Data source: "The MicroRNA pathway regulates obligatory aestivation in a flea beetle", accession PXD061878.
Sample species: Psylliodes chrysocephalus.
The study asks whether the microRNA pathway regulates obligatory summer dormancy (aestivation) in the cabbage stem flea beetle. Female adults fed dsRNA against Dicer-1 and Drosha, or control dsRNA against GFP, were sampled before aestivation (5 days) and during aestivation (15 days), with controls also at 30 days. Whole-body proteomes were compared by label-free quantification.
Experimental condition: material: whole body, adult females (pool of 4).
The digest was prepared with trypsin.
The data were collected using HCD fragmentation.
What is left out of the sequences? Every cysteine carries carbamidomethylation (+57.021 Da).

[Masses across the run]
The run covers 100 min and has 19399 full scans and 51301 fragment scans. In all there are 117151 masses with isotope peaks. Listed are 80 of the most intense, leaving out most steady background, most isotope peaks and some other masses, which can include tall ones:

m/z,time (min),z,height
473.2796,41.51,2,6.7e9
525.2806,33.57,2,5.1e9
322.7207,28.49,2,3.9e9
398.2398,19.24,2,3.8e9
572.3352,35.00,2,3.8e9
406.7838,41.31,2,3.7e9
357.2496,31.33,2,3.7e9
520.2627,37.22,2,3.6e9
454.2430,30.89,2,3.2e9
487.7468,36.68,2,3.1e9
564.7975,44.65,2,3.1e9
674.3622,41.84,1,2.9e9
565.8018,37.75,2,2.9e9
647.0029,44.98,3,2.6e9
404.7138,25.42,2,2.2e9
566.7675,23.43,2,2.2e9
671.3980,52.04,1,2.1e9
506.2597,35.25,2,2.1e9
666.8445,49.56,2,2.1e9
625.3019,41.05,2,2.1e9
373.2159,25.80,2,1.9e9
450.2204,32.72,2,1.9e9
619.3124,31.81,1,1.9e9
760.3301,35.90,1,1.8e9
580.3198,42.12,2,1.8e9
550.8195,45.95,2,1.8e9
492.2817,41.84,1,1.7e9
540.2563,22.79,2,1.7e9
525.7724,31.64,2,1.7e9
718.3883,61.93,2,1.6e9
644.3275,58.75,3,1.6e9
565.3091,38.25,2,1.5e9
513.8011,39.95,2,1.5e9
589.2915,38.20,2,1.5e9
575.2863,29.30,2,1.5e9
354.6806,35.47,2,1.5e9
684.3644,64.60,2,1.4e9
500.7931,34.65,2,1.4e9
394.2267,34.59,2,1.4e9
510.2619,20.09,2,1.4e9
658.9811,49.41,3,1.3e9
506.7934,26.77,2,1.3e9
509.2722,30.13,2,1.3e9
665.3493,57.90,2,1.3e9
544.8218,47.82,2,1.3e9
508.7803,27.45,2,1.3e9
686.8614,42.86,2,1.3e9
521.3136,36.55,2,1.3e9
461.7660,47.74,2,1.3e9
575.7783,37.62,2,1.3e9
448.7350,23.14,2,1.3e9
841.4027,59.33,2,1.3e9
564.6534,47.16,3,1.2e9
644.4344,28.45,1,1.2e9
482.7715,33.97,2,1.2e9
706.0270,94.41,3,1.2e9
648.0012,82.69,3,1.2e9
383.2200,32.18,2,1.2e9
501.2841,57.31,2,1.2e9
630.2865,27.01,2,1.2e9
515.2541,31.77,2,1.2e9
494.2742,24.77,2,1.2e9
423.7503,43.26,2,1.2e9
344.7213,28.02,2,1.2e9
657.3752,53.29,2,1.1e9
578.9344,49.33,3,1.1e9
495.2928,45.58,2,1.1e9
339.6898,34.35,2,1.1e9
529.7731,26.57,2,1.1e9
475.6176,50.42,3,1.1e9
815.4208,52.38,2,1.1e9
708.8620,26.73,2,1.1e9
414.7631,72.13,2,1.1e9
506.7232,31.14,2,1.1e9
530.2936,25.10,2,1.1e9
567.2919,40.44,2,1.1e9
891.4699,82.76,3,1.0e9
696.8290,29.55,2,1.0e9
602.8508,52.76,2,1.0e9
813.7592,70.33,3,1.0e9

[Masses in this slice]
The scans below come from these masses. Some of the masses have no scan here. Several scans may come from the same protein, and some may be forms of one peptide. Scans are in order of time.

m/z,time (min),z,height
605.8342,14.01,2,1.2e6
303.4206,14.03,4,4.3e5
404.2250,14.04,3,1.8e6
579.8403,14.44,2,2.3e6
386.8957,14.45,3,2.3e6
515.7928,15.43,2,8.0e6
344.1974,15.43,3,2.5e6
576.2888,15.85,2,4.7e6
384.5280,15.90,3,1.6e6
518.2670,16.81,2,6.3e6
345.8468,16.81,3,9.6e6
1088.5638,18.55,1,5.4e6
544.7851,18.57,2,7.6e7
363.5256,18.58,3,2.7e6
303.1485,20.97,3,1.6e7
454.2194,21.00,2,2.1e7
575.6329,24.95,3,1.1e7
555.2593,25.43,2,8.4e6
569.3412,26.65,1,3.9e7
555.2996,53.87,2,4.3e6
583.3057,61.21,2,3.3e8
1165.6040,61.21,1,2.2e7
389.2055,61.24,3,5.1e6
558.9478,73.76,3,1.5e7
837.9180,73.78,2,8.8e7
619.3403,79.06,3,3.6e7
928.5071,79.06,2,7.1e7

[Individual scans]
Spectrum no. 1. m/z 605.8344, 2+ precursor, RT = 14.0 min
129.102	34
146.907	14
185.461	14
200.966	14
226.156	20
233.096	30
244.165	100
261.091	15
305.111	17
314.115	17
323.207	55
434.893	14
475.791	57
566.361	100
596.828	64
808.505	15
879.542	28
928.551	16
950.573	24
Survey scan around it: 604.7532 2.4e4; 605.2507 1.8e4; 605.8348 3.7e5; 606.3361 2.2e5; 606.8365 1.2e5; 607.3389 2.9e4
Call: EMAANKPPKPK
Confidence: fairly high, 95%
Ion assignments: 244.17 -> y2 | 566.36 -> y5 | 808.51 -> y7 | 879.54 -> y8 | 950.57 -> y9 | 475.79 -> y9++ | 261.09 -> b2 | 129.10 -> y1-H2O | 226.16 -> y2-H2O | 314.12 -> b3-H2O | 233.10 -> a2 | 596.83 -> parent-H2O++ | 323.21 -> internal-KPP

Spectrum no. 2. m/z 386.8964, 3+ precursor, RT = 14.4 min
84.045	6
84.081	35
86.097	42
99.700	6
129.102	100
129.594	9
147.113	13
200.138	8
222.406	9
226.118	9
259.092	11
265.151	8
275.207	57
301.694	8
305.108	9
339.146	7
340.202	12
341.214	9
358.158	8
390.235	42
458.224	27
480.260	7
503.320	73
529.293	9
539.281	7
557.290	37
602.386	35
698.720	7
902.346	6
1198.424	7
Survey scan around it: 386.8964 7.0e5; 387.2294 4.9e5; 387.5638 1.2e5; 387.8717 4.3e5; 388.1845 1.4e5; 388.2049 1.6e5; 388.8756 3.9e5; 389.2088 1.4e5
Call: AKEEVVIDKK
Confidence: high, 99%
Ion assignments: 147.11 -> y1 | 275.21 -> y2 | 390.24 -> y3 | 503.32 -> y4 | 602.39 -> y5 | 301.69 -> y5++ | 200.14 -> b2 | 458.22 -> b4 | 557.29 -> b5 | 129.10 -> y1-H2O | 129.59 -> y2-NH3++ | 539.28 -> b5-H2O | 259.09 -> internal-EE | 358.16 -> internal-EEV | 84.05 -> imm. E-H2O | 84.08 -> imm. K-NH3 | 86.10 -> imm. L/I

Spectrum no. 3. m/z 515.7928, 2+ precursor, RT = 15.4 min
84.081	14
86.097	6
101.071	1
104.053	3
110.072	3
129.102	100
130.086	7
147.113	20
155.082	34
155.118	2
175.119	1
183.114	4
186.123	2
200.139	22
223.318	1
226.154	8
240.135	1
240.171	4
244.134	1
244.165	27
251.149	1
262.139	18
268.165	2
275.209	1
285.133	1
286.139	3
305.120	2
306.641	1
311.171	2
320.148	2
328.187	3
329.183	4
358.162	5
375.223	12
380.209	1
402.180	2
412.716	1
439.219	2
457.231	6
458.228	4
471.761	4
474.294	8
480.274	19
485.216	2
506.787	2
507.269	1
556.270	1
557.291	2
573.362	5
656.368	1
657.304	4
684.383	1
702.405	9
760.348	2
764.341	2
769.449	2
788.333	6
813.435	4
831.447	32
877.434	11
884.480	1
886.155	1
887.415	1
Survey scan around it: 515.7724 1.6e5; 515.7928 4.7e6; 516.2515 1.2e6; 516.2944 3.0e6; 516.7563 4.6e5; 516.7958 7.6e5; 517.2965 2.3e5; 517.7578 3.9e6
Against scan 2, the neutral mass is about 128.10 Da lighter. Shared peaks include scan 2's b2, b4, b5 and y1. Shifted by that mass: scan 2's y3 to 262.14 (y2 here), y4 to 375.22 (y3 here), y5 to 474.29 (y4 here).
Call: AKEEVVIDK
Confidence: high, 99%
Ion assignments: 147.11 -> y1 | 262.14 -> y2 | 375.22 -> y3 | 474.29 -> y4 | 573.36 -> y5 | 702.41 -> y6 | 831.45 -> y7 | 480.27 -> y8++ | 200.14 -> b2 | 329.18 -> b3 | 458.23 -> b4 | 557.29 -> b5 | 656.37 -> b6 | 769.45 -> b7 | 884.48 -> b8 | 129.10 -> y1-H2O | 130.09 -> y1-NH3 | 684.38 -> y6-H2O | 813.44 -> y7-H2O | 471.76 -> y8-NH3++ | 183.11 -> b2-NH3 | 311.17 -> b3-H2O | 506.79 -> parent-H2O++ | 328.19 -> internal-EVV | 358.16 -> internal-EEV | 457.23 -> internal-EEVV | 84.08 -> imm. K-NH3 | 86.10 -> imm. L/I

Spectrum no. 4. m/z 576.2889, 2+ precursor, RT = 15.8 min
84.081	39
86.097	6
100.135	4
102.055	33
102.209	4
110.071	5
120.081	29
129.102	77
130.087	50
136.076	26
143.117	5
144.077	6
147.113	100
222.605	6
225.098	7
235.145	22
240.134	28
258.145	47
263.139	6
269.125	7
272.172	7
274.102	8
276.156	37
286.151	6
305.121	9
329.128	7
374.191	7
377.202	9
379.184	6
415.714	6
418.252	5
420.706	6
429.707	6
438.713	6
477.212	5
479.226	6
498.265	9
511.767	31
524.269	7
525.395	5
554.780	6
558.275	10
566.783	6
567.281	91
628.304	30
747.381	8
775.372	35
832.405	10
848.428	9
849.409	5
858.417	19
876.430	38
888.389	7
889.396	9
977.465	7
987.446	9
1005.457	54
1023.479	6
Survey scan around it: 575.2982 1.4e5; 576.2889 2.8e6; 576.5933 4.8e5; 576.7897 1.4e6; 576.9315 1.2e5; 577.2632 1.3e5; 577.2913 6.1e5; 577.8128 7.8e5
Call: ERVENFTEK
Confidence: high, 99%
Ion assignments: 147.11 -> y1 | 276.16 -> y2 | 377.20 -> y3 | 524.27 -> y4 | 511.77 -> y8++ | 286.15 -> b2 | 628.30 -> b5 | 775.37 -> b6 | 438.71 -> b7++ | 1005.46 -> b8 | 129.10 -> y1-H2O | 130.09 -> y1-NH3 | 258.15 -> y2-H2O | 269.13 -> b2-NH3 | 379.18 -> b6-H2O++ | 858.42 -> b7-H2O | 429.71 -> b7-H2O++ | 987.45 -> b8-H2O | 102.06 -> a1 | 747.38 -> a6 | 977.47 -> a8 | 567.28 -> parent-H2O++ | 84.08 -> imm. K-NH3 | 120.08 -> imm. F

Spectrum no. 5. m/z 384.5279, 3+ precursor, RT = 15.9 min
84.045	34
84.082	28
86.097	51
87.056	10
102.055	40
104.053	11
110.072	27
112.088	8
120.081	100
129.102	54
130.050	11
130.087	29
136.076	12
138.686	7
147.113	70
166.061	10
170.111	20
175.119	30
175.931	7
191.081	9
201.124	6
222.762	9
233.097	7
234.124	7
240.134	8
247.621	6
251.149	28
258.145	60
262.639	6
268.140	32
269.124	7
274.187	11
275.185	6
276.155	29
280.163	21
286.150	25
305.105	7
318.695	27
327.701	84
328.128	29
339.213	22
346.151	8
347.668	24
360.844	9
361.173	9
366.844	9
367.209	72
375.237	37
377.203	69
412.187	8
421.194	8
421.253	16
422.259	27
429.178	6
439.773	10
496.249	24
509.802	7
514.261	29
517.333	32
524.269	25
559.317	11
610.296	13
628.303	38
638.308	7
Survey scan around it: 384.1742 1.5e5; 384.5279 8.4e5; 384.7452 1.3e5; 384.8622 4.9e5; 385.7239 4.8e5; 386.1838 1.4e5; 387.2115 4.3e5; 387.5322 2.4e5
Same neutral mass as scan 4, in a different charge state and at about the same time. The peaks in common include that scan's b2, b5, y1, y2, y3 and y4.
Call: ERVENFTEK
Confidence: high, 99%
Ion assignments: 147.11 -> y1 | 276.16 -> y2 | 377.20 -> y3 | 524.27 -> y4 | 262.64 -> y4++ | 638.31 -> y5 | 286.15 -> b2 | 514.26 -> b4 | 628.30 -> b5 | 129.10 -> y1-H2O | 130.09 -> y1-NH3 | 258.15 -> y2-H2O | 268.14 -> b2-H2O | 269.12 -> b2-NH3 | 367.21 -> b3-H2O | 496.25 -> b4-H2O | 610.30 -> b5-H2O | 102.06 -> a1 | 84.05 -> imm. E-H2O | 84.08 -> imm. K-NH3 | 87.06 -> imm. N | 112.09 -> imm. R-NH3 | 120.08 -> imm. F

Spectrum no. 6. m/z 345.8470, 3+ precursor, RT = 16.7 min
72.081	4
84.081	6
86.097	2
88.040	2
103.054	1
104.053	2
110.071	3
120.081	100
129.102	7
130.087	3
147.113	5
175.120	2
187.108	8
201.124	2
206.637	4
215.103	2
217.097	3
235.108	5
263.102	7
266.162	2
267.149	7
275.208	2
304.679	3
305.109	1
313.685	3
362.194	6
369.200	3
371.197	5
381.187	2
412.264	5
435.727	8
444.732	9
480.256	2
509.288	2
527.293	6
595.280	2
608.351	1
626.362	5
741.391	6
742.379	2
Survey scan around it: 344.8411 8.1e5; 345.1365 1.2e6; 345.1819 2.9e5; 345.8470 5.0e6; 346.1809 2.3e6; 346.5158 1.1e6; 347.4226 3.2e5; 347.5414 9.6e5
Call: FFDVDHKK
Confidence: high, 99%
Ion assignments: 147.11 -> y1 | 275.21 -> y2 | 412.26 -> y3 | 206.64 -> y3++ | 527.29 -> y4 | 626.36 -> y5 | 313.69 -> y5++ | 741.39 -> y6 | 371.20 -> y6++ | 444.73 -> y7++ | 129.10 -> y1-H2O | 130.09 -> y1-NH3 | 509.29 -> y4-H2O | 608.35 -> y5-H2O | 304.68 -> y5-H2O++ | 362.19 -> y6-H2O++ | 435.73 -> y7-H2O++ | 267.15 -> a2 | 187.11 -> internal-DV-CO | 215.10 -> internal-DV | 235.11 -> internal-FD-CO | 263.10 -> internal-FD | 266.16 -> internal-HK | 381.19 -> internal-DHK | 480.26 -> internal-VDHK | 72.08 -> imm. V | 84.08 -> imm. K-NH3 | 88.04 -> imm. D | 110.07 -> imm. H | 120.08 -> imm. F

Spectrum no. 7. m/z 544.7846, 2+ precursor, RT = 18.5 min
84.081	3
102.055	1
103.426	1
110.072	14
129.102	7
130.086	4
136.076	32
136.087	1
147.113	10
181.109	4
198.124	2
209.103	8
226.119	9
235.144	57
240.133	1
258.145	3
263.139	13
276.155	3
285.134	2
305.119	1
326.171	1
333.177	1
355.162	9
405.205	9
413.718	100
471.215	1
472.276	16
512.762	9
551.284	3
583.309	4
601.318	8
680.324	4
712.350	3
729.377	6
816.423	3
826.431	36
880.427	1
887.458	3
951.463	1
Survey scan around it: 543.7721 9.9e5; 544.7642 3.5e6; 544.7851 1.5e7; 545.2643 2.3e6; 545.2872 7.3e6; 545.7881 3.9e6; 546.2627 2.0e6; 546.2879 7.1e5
Call: YVPQEPVEK
Confidence: high, 98%
Ion assignments: 147.11 -> y1 | 276.16 -> y2 | 472.28 -> y4 | 601.32 -> y5 | 729.38 -> y6 | 826.43 -> y7 | 413.72 -> y7++ | 263.14 -> b2 | 129.10 -> y1-H2O | 130.09 -> y1-NH3 | 258.15 -> y2-H2O | 583.31 -> y5-H2O | 712.35 -> y6-NH3 | 405.21 -> y7-NH3++ | 235.14 -> a2 | 198.12 -> internal-PQ-CO | 226.12 -> internal-PQ | 326.17 -> internal-EPV | 355.16 -> internal-PQE | 551.28 -> internal-PQEPV | 680.32 -> internal-PQEPVE | 84.08 -> imm. K-NH3 | 102.06 -> imm. E | 136.08 -> imm. Y

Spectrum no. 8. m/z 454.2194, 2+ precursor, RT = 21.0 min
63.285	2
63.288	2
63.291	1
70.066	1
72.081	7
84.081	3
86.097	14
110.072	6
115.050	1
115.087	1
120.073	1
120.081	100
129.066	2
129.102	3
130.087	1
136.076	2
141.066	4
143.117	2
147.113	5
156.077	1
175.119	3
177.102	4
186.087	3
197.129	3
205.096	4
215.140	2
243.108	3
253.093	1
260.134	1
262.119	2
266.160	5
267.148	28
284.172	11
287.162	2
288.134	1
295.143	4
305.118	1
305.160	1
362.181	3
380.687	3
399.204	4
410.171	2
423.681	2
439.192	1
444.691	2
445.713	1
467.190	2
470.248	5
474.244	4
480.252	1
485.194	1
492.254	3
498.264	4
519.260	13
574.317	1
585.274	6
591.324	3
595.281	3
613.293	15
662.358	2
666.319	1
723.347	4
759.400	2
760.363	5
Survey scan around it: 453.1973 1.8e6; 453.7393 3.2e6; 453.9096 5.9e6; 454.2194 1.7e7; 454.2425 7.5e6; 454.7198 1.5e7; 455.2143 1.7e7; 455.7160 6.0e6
Relative to scan 6, the neutral mass is about 128.09 Da lighter. The peaks in common include scan 6's y1. Shifted by that mass, divided by the ion's charge: that scan's y3 to 284.17 (y2 here), y4 to 399.20 (y3 here), y5 to 498.26 (y4 here), y6 to 613.29 (y5 here), y7++ to 380.69 (y6++ here).
Call: FFDVDHK
Confidence: high, 99%
Ion assignments: 147.11 -> y1 | 284.17 -> y2 | 399.20 -> y3 | 498.26 -> y4 | 613.29 -> y5 | 760.36 -> y6 | 380.69 -> y6++ | 295.14 -> b2 | 410.17 -> b3 | 129.10 -> y1-H2O | 130.09 -> y1-NH3 | 266.16 -> y2-H2O | 480.25 -> y4-H2O | 595.28 -> y5-H2O | 267.15 -> a2 | 445.71 -> parent-NH3++ | 253.09 -> internal-DH | 467.19 -> internal-DVDH | 72.08 -> imm. V | 84.08 -> imm. K-NH3 | 110.07 -> imm. H | 120.08 -> imm. F

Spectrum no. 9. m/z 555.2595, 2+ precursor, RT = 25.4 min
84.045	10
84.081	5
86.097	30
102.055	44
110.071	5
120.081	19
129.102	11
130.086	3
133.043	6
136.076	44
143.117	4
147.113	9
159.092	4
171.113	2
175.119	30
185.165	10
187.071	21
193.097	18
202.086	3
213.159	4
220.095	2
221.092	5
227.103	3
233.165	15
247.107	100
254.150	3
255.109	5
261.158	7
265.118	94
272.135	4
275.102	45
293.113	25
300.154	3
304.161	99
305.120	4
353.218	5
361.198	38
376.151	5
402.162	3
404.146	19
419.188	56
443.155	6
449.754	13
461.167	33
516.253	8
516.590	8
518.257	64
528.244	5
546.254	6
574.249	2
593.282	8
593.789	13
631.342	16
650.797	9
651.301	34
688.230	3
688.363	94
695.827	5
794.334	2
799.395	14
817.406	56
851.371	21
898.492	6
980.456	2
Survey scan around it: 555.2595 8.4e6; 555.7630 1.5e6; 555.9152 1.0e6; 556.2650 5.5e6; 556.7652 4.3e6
Call: not identified

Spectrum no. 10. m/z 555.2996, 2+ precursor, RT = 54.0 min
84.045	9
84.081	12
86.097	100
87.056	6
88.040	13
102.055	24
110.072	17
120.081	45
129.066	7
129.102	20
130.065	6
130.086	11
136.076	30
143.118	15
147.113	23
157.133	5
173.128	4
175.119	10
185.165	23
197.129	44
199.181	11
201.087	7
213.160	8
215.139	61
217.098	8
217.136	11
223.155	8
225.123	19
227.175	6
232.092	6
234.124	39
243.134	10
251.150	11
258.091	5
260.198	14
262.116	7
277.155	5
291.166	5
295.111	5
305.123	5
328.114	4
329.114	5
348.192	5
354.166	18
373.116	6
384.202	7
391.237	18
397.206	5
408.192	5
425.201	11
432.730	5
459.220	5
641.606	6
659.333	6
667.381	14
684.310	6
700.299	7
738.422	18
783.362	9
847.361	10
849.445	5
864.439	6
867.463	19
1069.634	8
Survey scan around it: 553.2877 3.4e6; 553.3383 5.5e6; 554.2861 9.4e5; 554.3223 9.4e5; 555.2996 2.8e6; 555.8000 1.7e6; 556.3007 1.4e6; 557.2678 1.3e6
Call: EIEALYMLK
Confidence: high, 99%
Ion assignments: 147.11 -> y1 | 260.20 -> y2 | 391.24 -> y3 | 667.38 -> y5 | 738.42 -> y6 | 867.46 -> y7 | 243.13 -> b2 | 129.10 -> y1-H2O | 130.09 -> y1-NH3 | 225.12 -> b2-H2O | 354.17 -> b3-H2O | 425.20 -> b4-H2O | 102.06 -> a1 | 215.14 -> a2 | 201.09 -> internal-EA | 277.16 -> internal-LY | 295.11 -> internal-YM | 348.19 -> internal-ALY | 408.19 -> internal-LYM | 84.05 -> imm. E-H2O | 84.08 -> imm. K-NH3 | 86.10 -> imm. L/I | 136.08 -> imm. Y

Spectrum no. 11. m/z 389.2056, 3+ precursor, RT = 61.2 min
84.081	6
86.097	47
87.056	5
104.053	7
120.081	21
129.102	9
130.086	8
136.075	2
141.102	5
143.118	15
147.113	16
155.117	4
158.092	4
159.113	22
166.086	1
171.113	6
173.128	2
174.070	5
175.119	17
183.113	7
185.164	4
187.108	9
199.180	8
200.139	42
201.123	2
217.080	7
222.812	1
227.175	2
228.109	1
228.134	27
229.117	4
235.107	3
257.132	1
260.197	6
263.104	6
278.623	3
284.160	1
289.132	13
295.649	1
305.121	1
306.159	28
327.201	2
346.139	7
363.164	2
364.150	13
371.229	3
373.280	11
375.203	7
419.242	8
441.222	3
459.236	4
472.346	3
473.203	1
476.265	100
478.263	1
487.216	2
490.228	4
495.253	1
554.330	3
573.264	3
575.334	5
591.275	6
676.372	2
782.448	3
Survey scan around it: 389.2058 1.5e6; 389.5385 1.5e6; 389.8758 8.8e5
Call: NIFDTVGIMR
Confidence: high, 99%
Ion assignments: 175.12 -> y1 | 306.16 -> y2 | 419.24 -> y3 | 476.27 -> y4 | 575.33 -> y5 | 228.13 -> b2 | 375.20 -> b3 | 490.23 -> b4 | 591.28 -> b5 | 158.09 -> y1-NH3 | 289.13 -> y2-NH3 | 459.24 -> y4-NH3 | 473.20 -> b4-NH3 | 573.26 -> b5-H2O | 87.06 -> a1 | 200.14 -> a2 | 143.12 -> internal-GI-CO | 171.11 -> internal-GI | 173.13 -> internal-TV-CO | 183.11 -> internal-TV-H2O | 201.12 -> internal-TV | 217.08 -> internal-DT | 235.11 -> internal-FD-CO | 263.10 -> internal-FD | 346.14 -> internal-FDT-H2O | 364.15 -> internal-FDT | 371.23 -> internal-TVGI | 86.10 -> imm. L/I | 104.05 -> imm. M | 120.08 -> imm. F

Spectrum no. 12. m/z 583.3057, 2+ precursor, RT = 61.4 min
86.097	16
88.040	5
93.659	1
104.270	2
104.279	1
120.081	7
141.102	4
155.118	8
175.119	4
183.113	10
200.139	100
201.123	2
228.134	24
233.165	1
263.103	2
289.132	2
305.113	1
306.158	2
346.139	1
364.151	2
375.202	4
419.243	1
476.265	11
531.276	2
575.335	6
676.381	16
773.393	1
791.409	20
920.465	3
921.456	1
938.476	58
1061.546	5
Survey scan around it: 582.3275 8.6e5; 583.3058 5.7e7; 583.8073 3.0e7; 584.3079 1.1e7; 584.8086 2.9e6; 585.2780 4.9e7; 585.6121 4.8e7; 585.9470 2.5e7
The same neutral mass as scan 11, in a different charge state and at about the same time. Recurring here: scan 11's b2, b3, y1, y2, y3, y4 and y5.
Call: NIFDTVGIMR
Confidence: high, 99%
Ion assignments: 175.12 -> y1 | 306.16 -> y2 | 419.24 -> y3 | 476.27 -> y4 | 575.34 -> y5 | 676.38 -> y6 | 791.41 -> y7 | 938.48 -> y8 | 228.13 -> b2 | 375.20 -> b3 | 289.13 -> y2-NH3 | 773.39 -> y7-H2O | 920.47 -> y8-H2O | 921.46 -> y8-NH3 | 200.14 -> a2 | 183.11 -> internal-TV-H2O | 201.12 -> internal-TV | 263.10 -> internal-FD | 346.14 -> internal-FDT-H2O | 364.15 -> internal-FDT | 86.10 -> imm. L/I | 88.04 -> imm. D | 120.08 -> imm. F

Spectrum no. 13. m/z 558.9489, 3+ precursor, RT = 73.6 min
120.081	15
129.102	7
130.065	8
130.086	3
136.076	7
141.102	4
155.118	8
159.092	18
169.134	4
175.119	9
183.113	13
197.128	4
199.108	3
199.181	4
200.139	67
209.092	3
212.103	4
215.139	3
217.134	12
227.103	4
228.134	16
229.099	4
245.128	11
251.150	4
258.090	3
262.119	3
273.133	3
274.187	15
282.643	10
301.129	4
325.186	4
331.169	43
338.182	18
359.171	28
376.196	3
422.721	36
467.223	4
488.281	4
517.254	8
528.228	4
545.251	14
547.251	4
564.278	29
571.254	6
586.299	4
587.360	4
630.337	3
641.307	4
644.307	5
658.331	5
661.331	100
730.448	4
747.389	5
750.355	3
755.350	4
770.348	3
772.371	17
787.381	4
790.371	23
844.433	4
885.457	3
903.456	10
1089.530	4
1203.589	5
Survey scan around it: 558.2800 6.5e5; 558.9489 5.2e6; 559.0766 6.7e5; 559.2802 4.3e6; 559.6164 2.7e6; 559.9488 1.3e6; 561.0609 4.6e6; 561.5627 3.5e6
Call: NLPFNWLEPPEYR
Confidence: high, 99%
Ion assignments: 175.12 -> y1 | 338.18 -> y2 | 467.22 -> y3 | 564.28 -> y4 | 282.64 -> y4++ | 661.33 -> y5 | 331.17 -> y5++ | 790.37 -> y6 | 903.46 -> y7 | 1089.53 -> y8 | 1203.59 -> y9 | 228.13 -> b2 | 325.19 -> b3 | 586.30 -> b5 | 772.37 -> b6 | 885.46 -> b7 | 547.25 -> y4-NH3 | 644.31 -> y5-NH3 | 755.35 -> b6-NH3 | 200.14 -> a2 | 199.11 -> internal-EP-CO | 209.09 -> internal-EP-H2O | 217.13 -> internal-PF-CO | 227.10 -> internal-EP | 245.13 -> internal-PF | 262.12 -> internal-FN | 273.13 -> internal-NW-CO | 301.13 -> internal-NW | 359.17 -> internal-PFN | 545.25 -> internal-PFNW | 658.33 -> internal-PFNWL | 787.38 -> internal-PFNWLE | 120.08 -> imm. F | 136.08 -> imm. Y | 159.09 -> imm. W

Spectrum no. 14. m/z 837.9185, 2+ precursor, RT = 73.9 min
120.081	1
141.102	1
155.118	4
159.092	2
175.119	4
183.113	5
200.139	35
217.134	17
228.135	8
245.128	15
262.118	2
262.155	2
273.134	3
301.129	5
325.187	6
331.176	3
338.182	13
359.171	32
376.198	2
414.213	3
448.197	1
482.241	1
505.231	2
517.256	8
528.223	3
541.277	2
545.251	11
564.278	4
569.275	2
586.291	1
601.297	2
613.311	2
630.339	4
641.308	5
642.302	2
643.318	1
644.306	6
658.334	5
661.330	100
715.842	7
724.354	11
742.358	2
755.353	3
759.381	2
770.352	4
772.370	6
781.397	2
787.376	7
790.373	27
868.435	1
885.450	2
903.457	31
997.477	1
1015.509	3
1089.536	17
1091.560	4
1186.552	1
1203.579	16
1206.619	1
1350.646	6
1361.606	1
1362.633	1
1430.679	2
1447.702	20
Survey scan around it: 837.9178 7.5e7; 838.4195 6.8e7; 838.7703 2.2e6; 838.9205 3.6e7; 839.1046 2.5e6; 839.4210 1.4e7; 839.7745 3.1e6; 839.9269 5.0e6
Same neutral mass as scan 13, at another charge and at about the same time. The peaks in common include that scan's y1, y2, y4, y5, y6, y7, y8 and y9.
Call: NLPFNWLEPPEYR
Confidence: high, 99%
Ion assignments: 175.12 -> y1 | 338.18 -> y2 | 564.28 -> y4 | 661.33 -> y5 | 790.37 -> y6 | 903.46 -> y7 | 1089.54 -> y8 | 1203.58 -> y9 | 1350.65 -> y10 | 1447.70 -> y11 | 724.35 -> y11++ | 228.14 -> b2 | 325.19 -> b3 | 772.37 -> b6 | 643.32 -> y5-H2O | 644.31 -> y5-NH3 | 1186.55 -> y9-NH3 | 1430.68 -> y11-NH3 | 715.84 -> y11-NH3++ | 569.28 -> b5-NH3 | 755.35 -> b6-NH3 | 868.44 -> b7-NH3 | 997.48 -> b8-NH3 | 200.14 -> a2 | 217.13 -> internal-PF-CO | 245.13 -> internal-PF | 262.12 -> internal-FN | 273.13 -> internal-NW-CO | 301.13 -> internal-NW | 359.17 -> internal-PFN | 414.21 -> internal-NWL | 448.20 -> internal-FNW | 545.25 -> internal-PFNW | 658.33 -> internal-PFNWL | 787.38 -> internal-PFNWLE | 120.08 -> imm. F | 159.09 -> imm. W

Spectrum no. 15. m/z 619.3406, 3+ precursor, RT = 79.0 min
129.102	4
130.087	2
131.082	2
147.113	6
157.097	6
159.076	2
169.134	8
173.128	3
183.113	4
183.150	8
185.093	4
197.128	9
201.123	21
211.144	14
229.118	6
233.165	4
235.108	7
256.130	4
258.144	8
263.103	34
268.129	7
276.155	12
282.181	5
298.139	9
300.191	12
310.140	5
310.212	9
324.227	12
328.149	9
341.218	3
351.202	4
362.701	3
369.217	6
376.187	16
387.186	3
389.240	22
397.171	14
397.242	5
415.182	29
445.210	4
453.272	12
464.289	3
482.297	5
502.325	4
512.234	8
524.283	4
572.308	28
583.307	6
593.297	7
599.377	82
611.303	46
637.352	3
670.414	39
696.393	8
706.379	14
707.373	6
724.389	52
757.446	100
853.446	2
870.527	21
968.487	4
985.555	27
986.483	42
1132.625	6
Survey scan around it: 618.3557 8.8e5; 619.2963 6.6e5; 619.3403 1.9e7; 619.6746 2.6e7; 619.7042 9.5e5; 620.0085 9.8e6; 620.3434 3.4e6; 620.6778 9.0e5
Call: SPTEPVLFDLSAPLLEK
Confidence: high, 98%
Ion assignments: 147.11 -> y1 | 276.16 -> y2 | 389.24 -> y3 | 502.33 -> y4 | 599.38 -> y5 | 300.19 -> y5++ | 670.41 -> y6 | 757.45 -> y7 | 870.53 -> y8 | 985.56 -> y9 | 1132.63 -> y10 | 185.09 -> b2 | 415.18 -> b4 | 512.23 -> b5 | 611.30 -> b6 | 724.39 -> b7 | 986.48 -> b9 | 129.10 -> y1-H2O | 130.09 -> y1-NH3 | 268.13 -> b3-H2O | 397.17 -> b4-H2O | 593.30 -> b6-H2O | 706.38 -> b7-H2O | 853.45 -> b8-H2O | 157.10 -> a2 | 258.14 -> a3 | 387.19 -> a4 | 583.31 -> a6 | 696.39 -> a7 | 131.08 -> internal-SA-CO | 159.08 -> internal-SA | 169.13 -> internal-PV-CO | 173.13 -> internal-LS-CO | 183.11 -> internal-LS-H2O | 183.15 -> internal-PL-CO | 197.13 -> internal-PV | 201.12 -> internal-LS | 211.14 -> internal-PL | 229.12 -> internal-DL | 235.11 -> internal-FD-CO | 256.13 -> internal-SAP | 263.10 -> internal-FD | 282.18 -> internal-APL | 310.14 -> internal-PTE-H2O | 310.21 -> internal-PVL | 324.23 -> internal-PLL | 328.15 -> internal-PTE | 376.19 -> internal-LFD | 453.27 -> internal-PLLE | 572.31 -> internal-PVLFD | 637.35 -> internal-PTEPVL

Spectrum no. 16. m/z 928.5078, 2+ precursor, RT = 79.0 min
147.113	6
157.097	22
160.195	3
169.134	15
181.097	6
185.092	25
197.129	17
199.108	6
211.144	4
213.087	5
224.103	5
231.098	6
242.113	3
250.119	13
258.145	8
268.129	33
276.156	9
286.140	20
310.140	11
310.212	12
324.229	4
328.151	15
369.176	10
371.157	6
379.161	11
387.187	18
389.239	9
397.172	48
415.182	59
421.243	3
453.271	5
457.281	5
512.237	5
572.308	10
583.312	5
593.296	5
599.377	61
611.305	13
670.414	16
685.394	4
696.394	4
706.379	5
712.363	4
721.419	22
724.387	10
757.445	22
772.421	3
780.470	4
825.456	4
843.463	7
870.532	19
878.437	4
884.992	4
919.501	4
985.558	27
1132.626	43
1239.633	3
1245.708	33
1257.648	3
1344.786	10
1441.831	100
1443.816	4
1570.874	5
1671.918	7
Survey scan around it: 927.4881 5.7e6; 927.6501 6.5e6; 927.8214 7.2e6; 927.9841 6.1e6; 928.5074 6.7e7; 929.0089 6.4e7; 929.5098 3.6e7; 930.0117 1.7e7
Same neutral mass as scan 15, in a different charge state and at about the same time. Recurring here: scan 15's y2, y3, y5, y6, y7, y8, y9 and y10.
Call: SPTEPVLFDLSAPLLEK
Confidence: high, 99%
Ion assignments: 147.11 -> y1 | 276.16 -> y2 | 389.24 -> y3 | 599.38 -> y5 | 670.41 -> y6 | 757.45 -> y7 | 870.53 -> y8 | 985.56 -> y9 | 1132.63 -> y10 | 1245.71 -> y11 | 1344.79 -> y12 | 1441.83 -> y13 | 721.42 -> y13++ | 1570.87 -> y14 | 1671.92 -> y15 | 884.99 -> y16++ | 185.09 -> b2 | 286.14 -> b3 | 415.18 -> b4 | 512.24 -> b5 | 611.31 -> b6 | 724.39 -> b7 | 1257.65 -> b12 | 268.13 -> b3-H2O | 397.17 -> b4-H2O | 593.30 -> b6-H2O | 706.38 -> b7-H2O | 1239.63 -> b12-H2O | 157.10 -> a2 | 258.15 -> a3 | 387.19 -> a4 | 583.31 -> a6 | 696.39 -> a7 | 919.50 -> parent-H2O++ | 169.13 -> internal-PV-CO | 181.10 -> internal-PT-H2O | 197.13 -> internal-PV | 199.11 -> internal-PT | 211.14 -> internal-PL | 213.09 -> internal-TE-H2O | 231.10 -> internal-TE | 310.14 -> internal-PTE-H2O | 310.21 -> internal-PVL | 324.23 -> internal-PLL | 328.15 -> internal-PTE | 453.27 -> internal-PLLE | 457.28 -> internal-PVLF | 572.31 -> internal-PVLFD | 685.39 -> internal-PVLFDL

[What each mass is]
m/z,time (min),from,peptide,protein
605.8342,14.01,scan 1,EMAANKPPKPK,Uncharacterized protein (A0A9P0D3R4)
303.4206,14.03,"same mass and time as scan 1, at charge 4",EMAANKPPKPK,Uncharacterized protein (A0A9P0D3R4)
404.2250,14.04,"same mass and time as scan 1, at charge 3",EMAANKPPKPK,Uncharacterized protein (A0A9P0D3R4)
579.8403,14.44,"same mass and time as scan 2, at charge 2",AKEEVVIDKK,Uncharacterized protein (A0A9P0D3R4)
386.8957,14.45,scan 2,AKEEVVIDKK,Uncharacterized protein (A0A9P0D3R4)
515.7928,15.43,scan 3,AKEEVVIDK,Uncharacterized protein (A0A9P0D3R4)
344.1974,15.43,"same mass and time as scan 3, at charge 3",AKEEVVIDK,Uncharacterized protein (A0A9P0D3R4)
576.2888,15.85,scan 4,ERVENFTEK,Uncharacterized protein (A0A9P0D3R4)
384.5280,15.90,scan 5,ERVENFTEK,Uncharacterized protein (A0A9P0D3R4)
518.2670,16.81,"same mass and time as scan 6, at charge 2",FFDVDHKK,Uncharacterized protein (A0A9P0D3R4)
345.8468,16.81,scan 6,FFDVDHKK,Uncharacterized protein (A0A9P0D3R4)
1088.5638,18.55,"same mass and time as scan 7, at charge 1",YVPQEPVEK,Uncharacterized protein (A0A9P0D3R4)
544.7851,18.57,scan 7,YVPQEPVEK,Uncharacterized protein (A0A9P0D3R4)
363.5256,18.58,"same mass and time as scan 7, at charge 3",YVPQEPVEK,Uncharacterized protein (A0A9P0D3R4)
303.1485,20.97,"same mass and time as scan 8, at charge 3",FFDVDHK,Uncharacterized protein (A0A9P0D3R4)
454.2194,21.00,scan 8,FFDVDHK,Uncharacterized protein (A0A9P0D3R4)
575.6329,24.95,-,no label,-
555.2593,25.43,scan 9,no label,-
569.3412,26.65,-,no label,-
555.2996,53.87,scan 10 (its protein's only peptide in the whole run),EIEALYMLK,Complex 1 LYR protein domain-containing protein (A0A9P0G5J2) (rests on one peptide)
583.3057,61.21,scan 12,NIFDTVGIMR,Uncharacterized protein (A0A9P0D3R4)
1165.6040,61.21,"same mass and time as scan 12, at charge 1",NIFDTVGIMR,Uncharacterized protein (A0A9P0D3R4)
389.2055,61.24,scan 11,NIFDTVGIMR,Uncharacterized protein (A0A9P0D3R4)
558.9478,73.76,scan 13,NLPFNWLEPPEYR,Uncharacterized protein (A0A9P0D3R4)
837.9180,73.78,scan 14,NLPFNWLEPPEYR,Uncharacterized protein (A0A9P0D3R4)
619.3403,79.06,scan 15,SPTEPVLFDLSAPLLEK,Uncharacterized protein (A0A9P0D3R4)
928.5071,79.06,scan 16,SPTEPVLFDLSAPLLEK,Uncharacterized protein (A0A9P0D3R4)

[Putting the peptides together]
- Scans 1, 2, 3, 4, 5, 6, 7, 8, 11, 12, 13, 14, 15 and 16: 10 peptides of Uncharacterized protein (PSYICH_LOCUS10994, A0A9P0D3R4). These scans cover residues 516-532, 540-548, 550-559, 569-588, 604-611 and 618-640 of its 648 residues.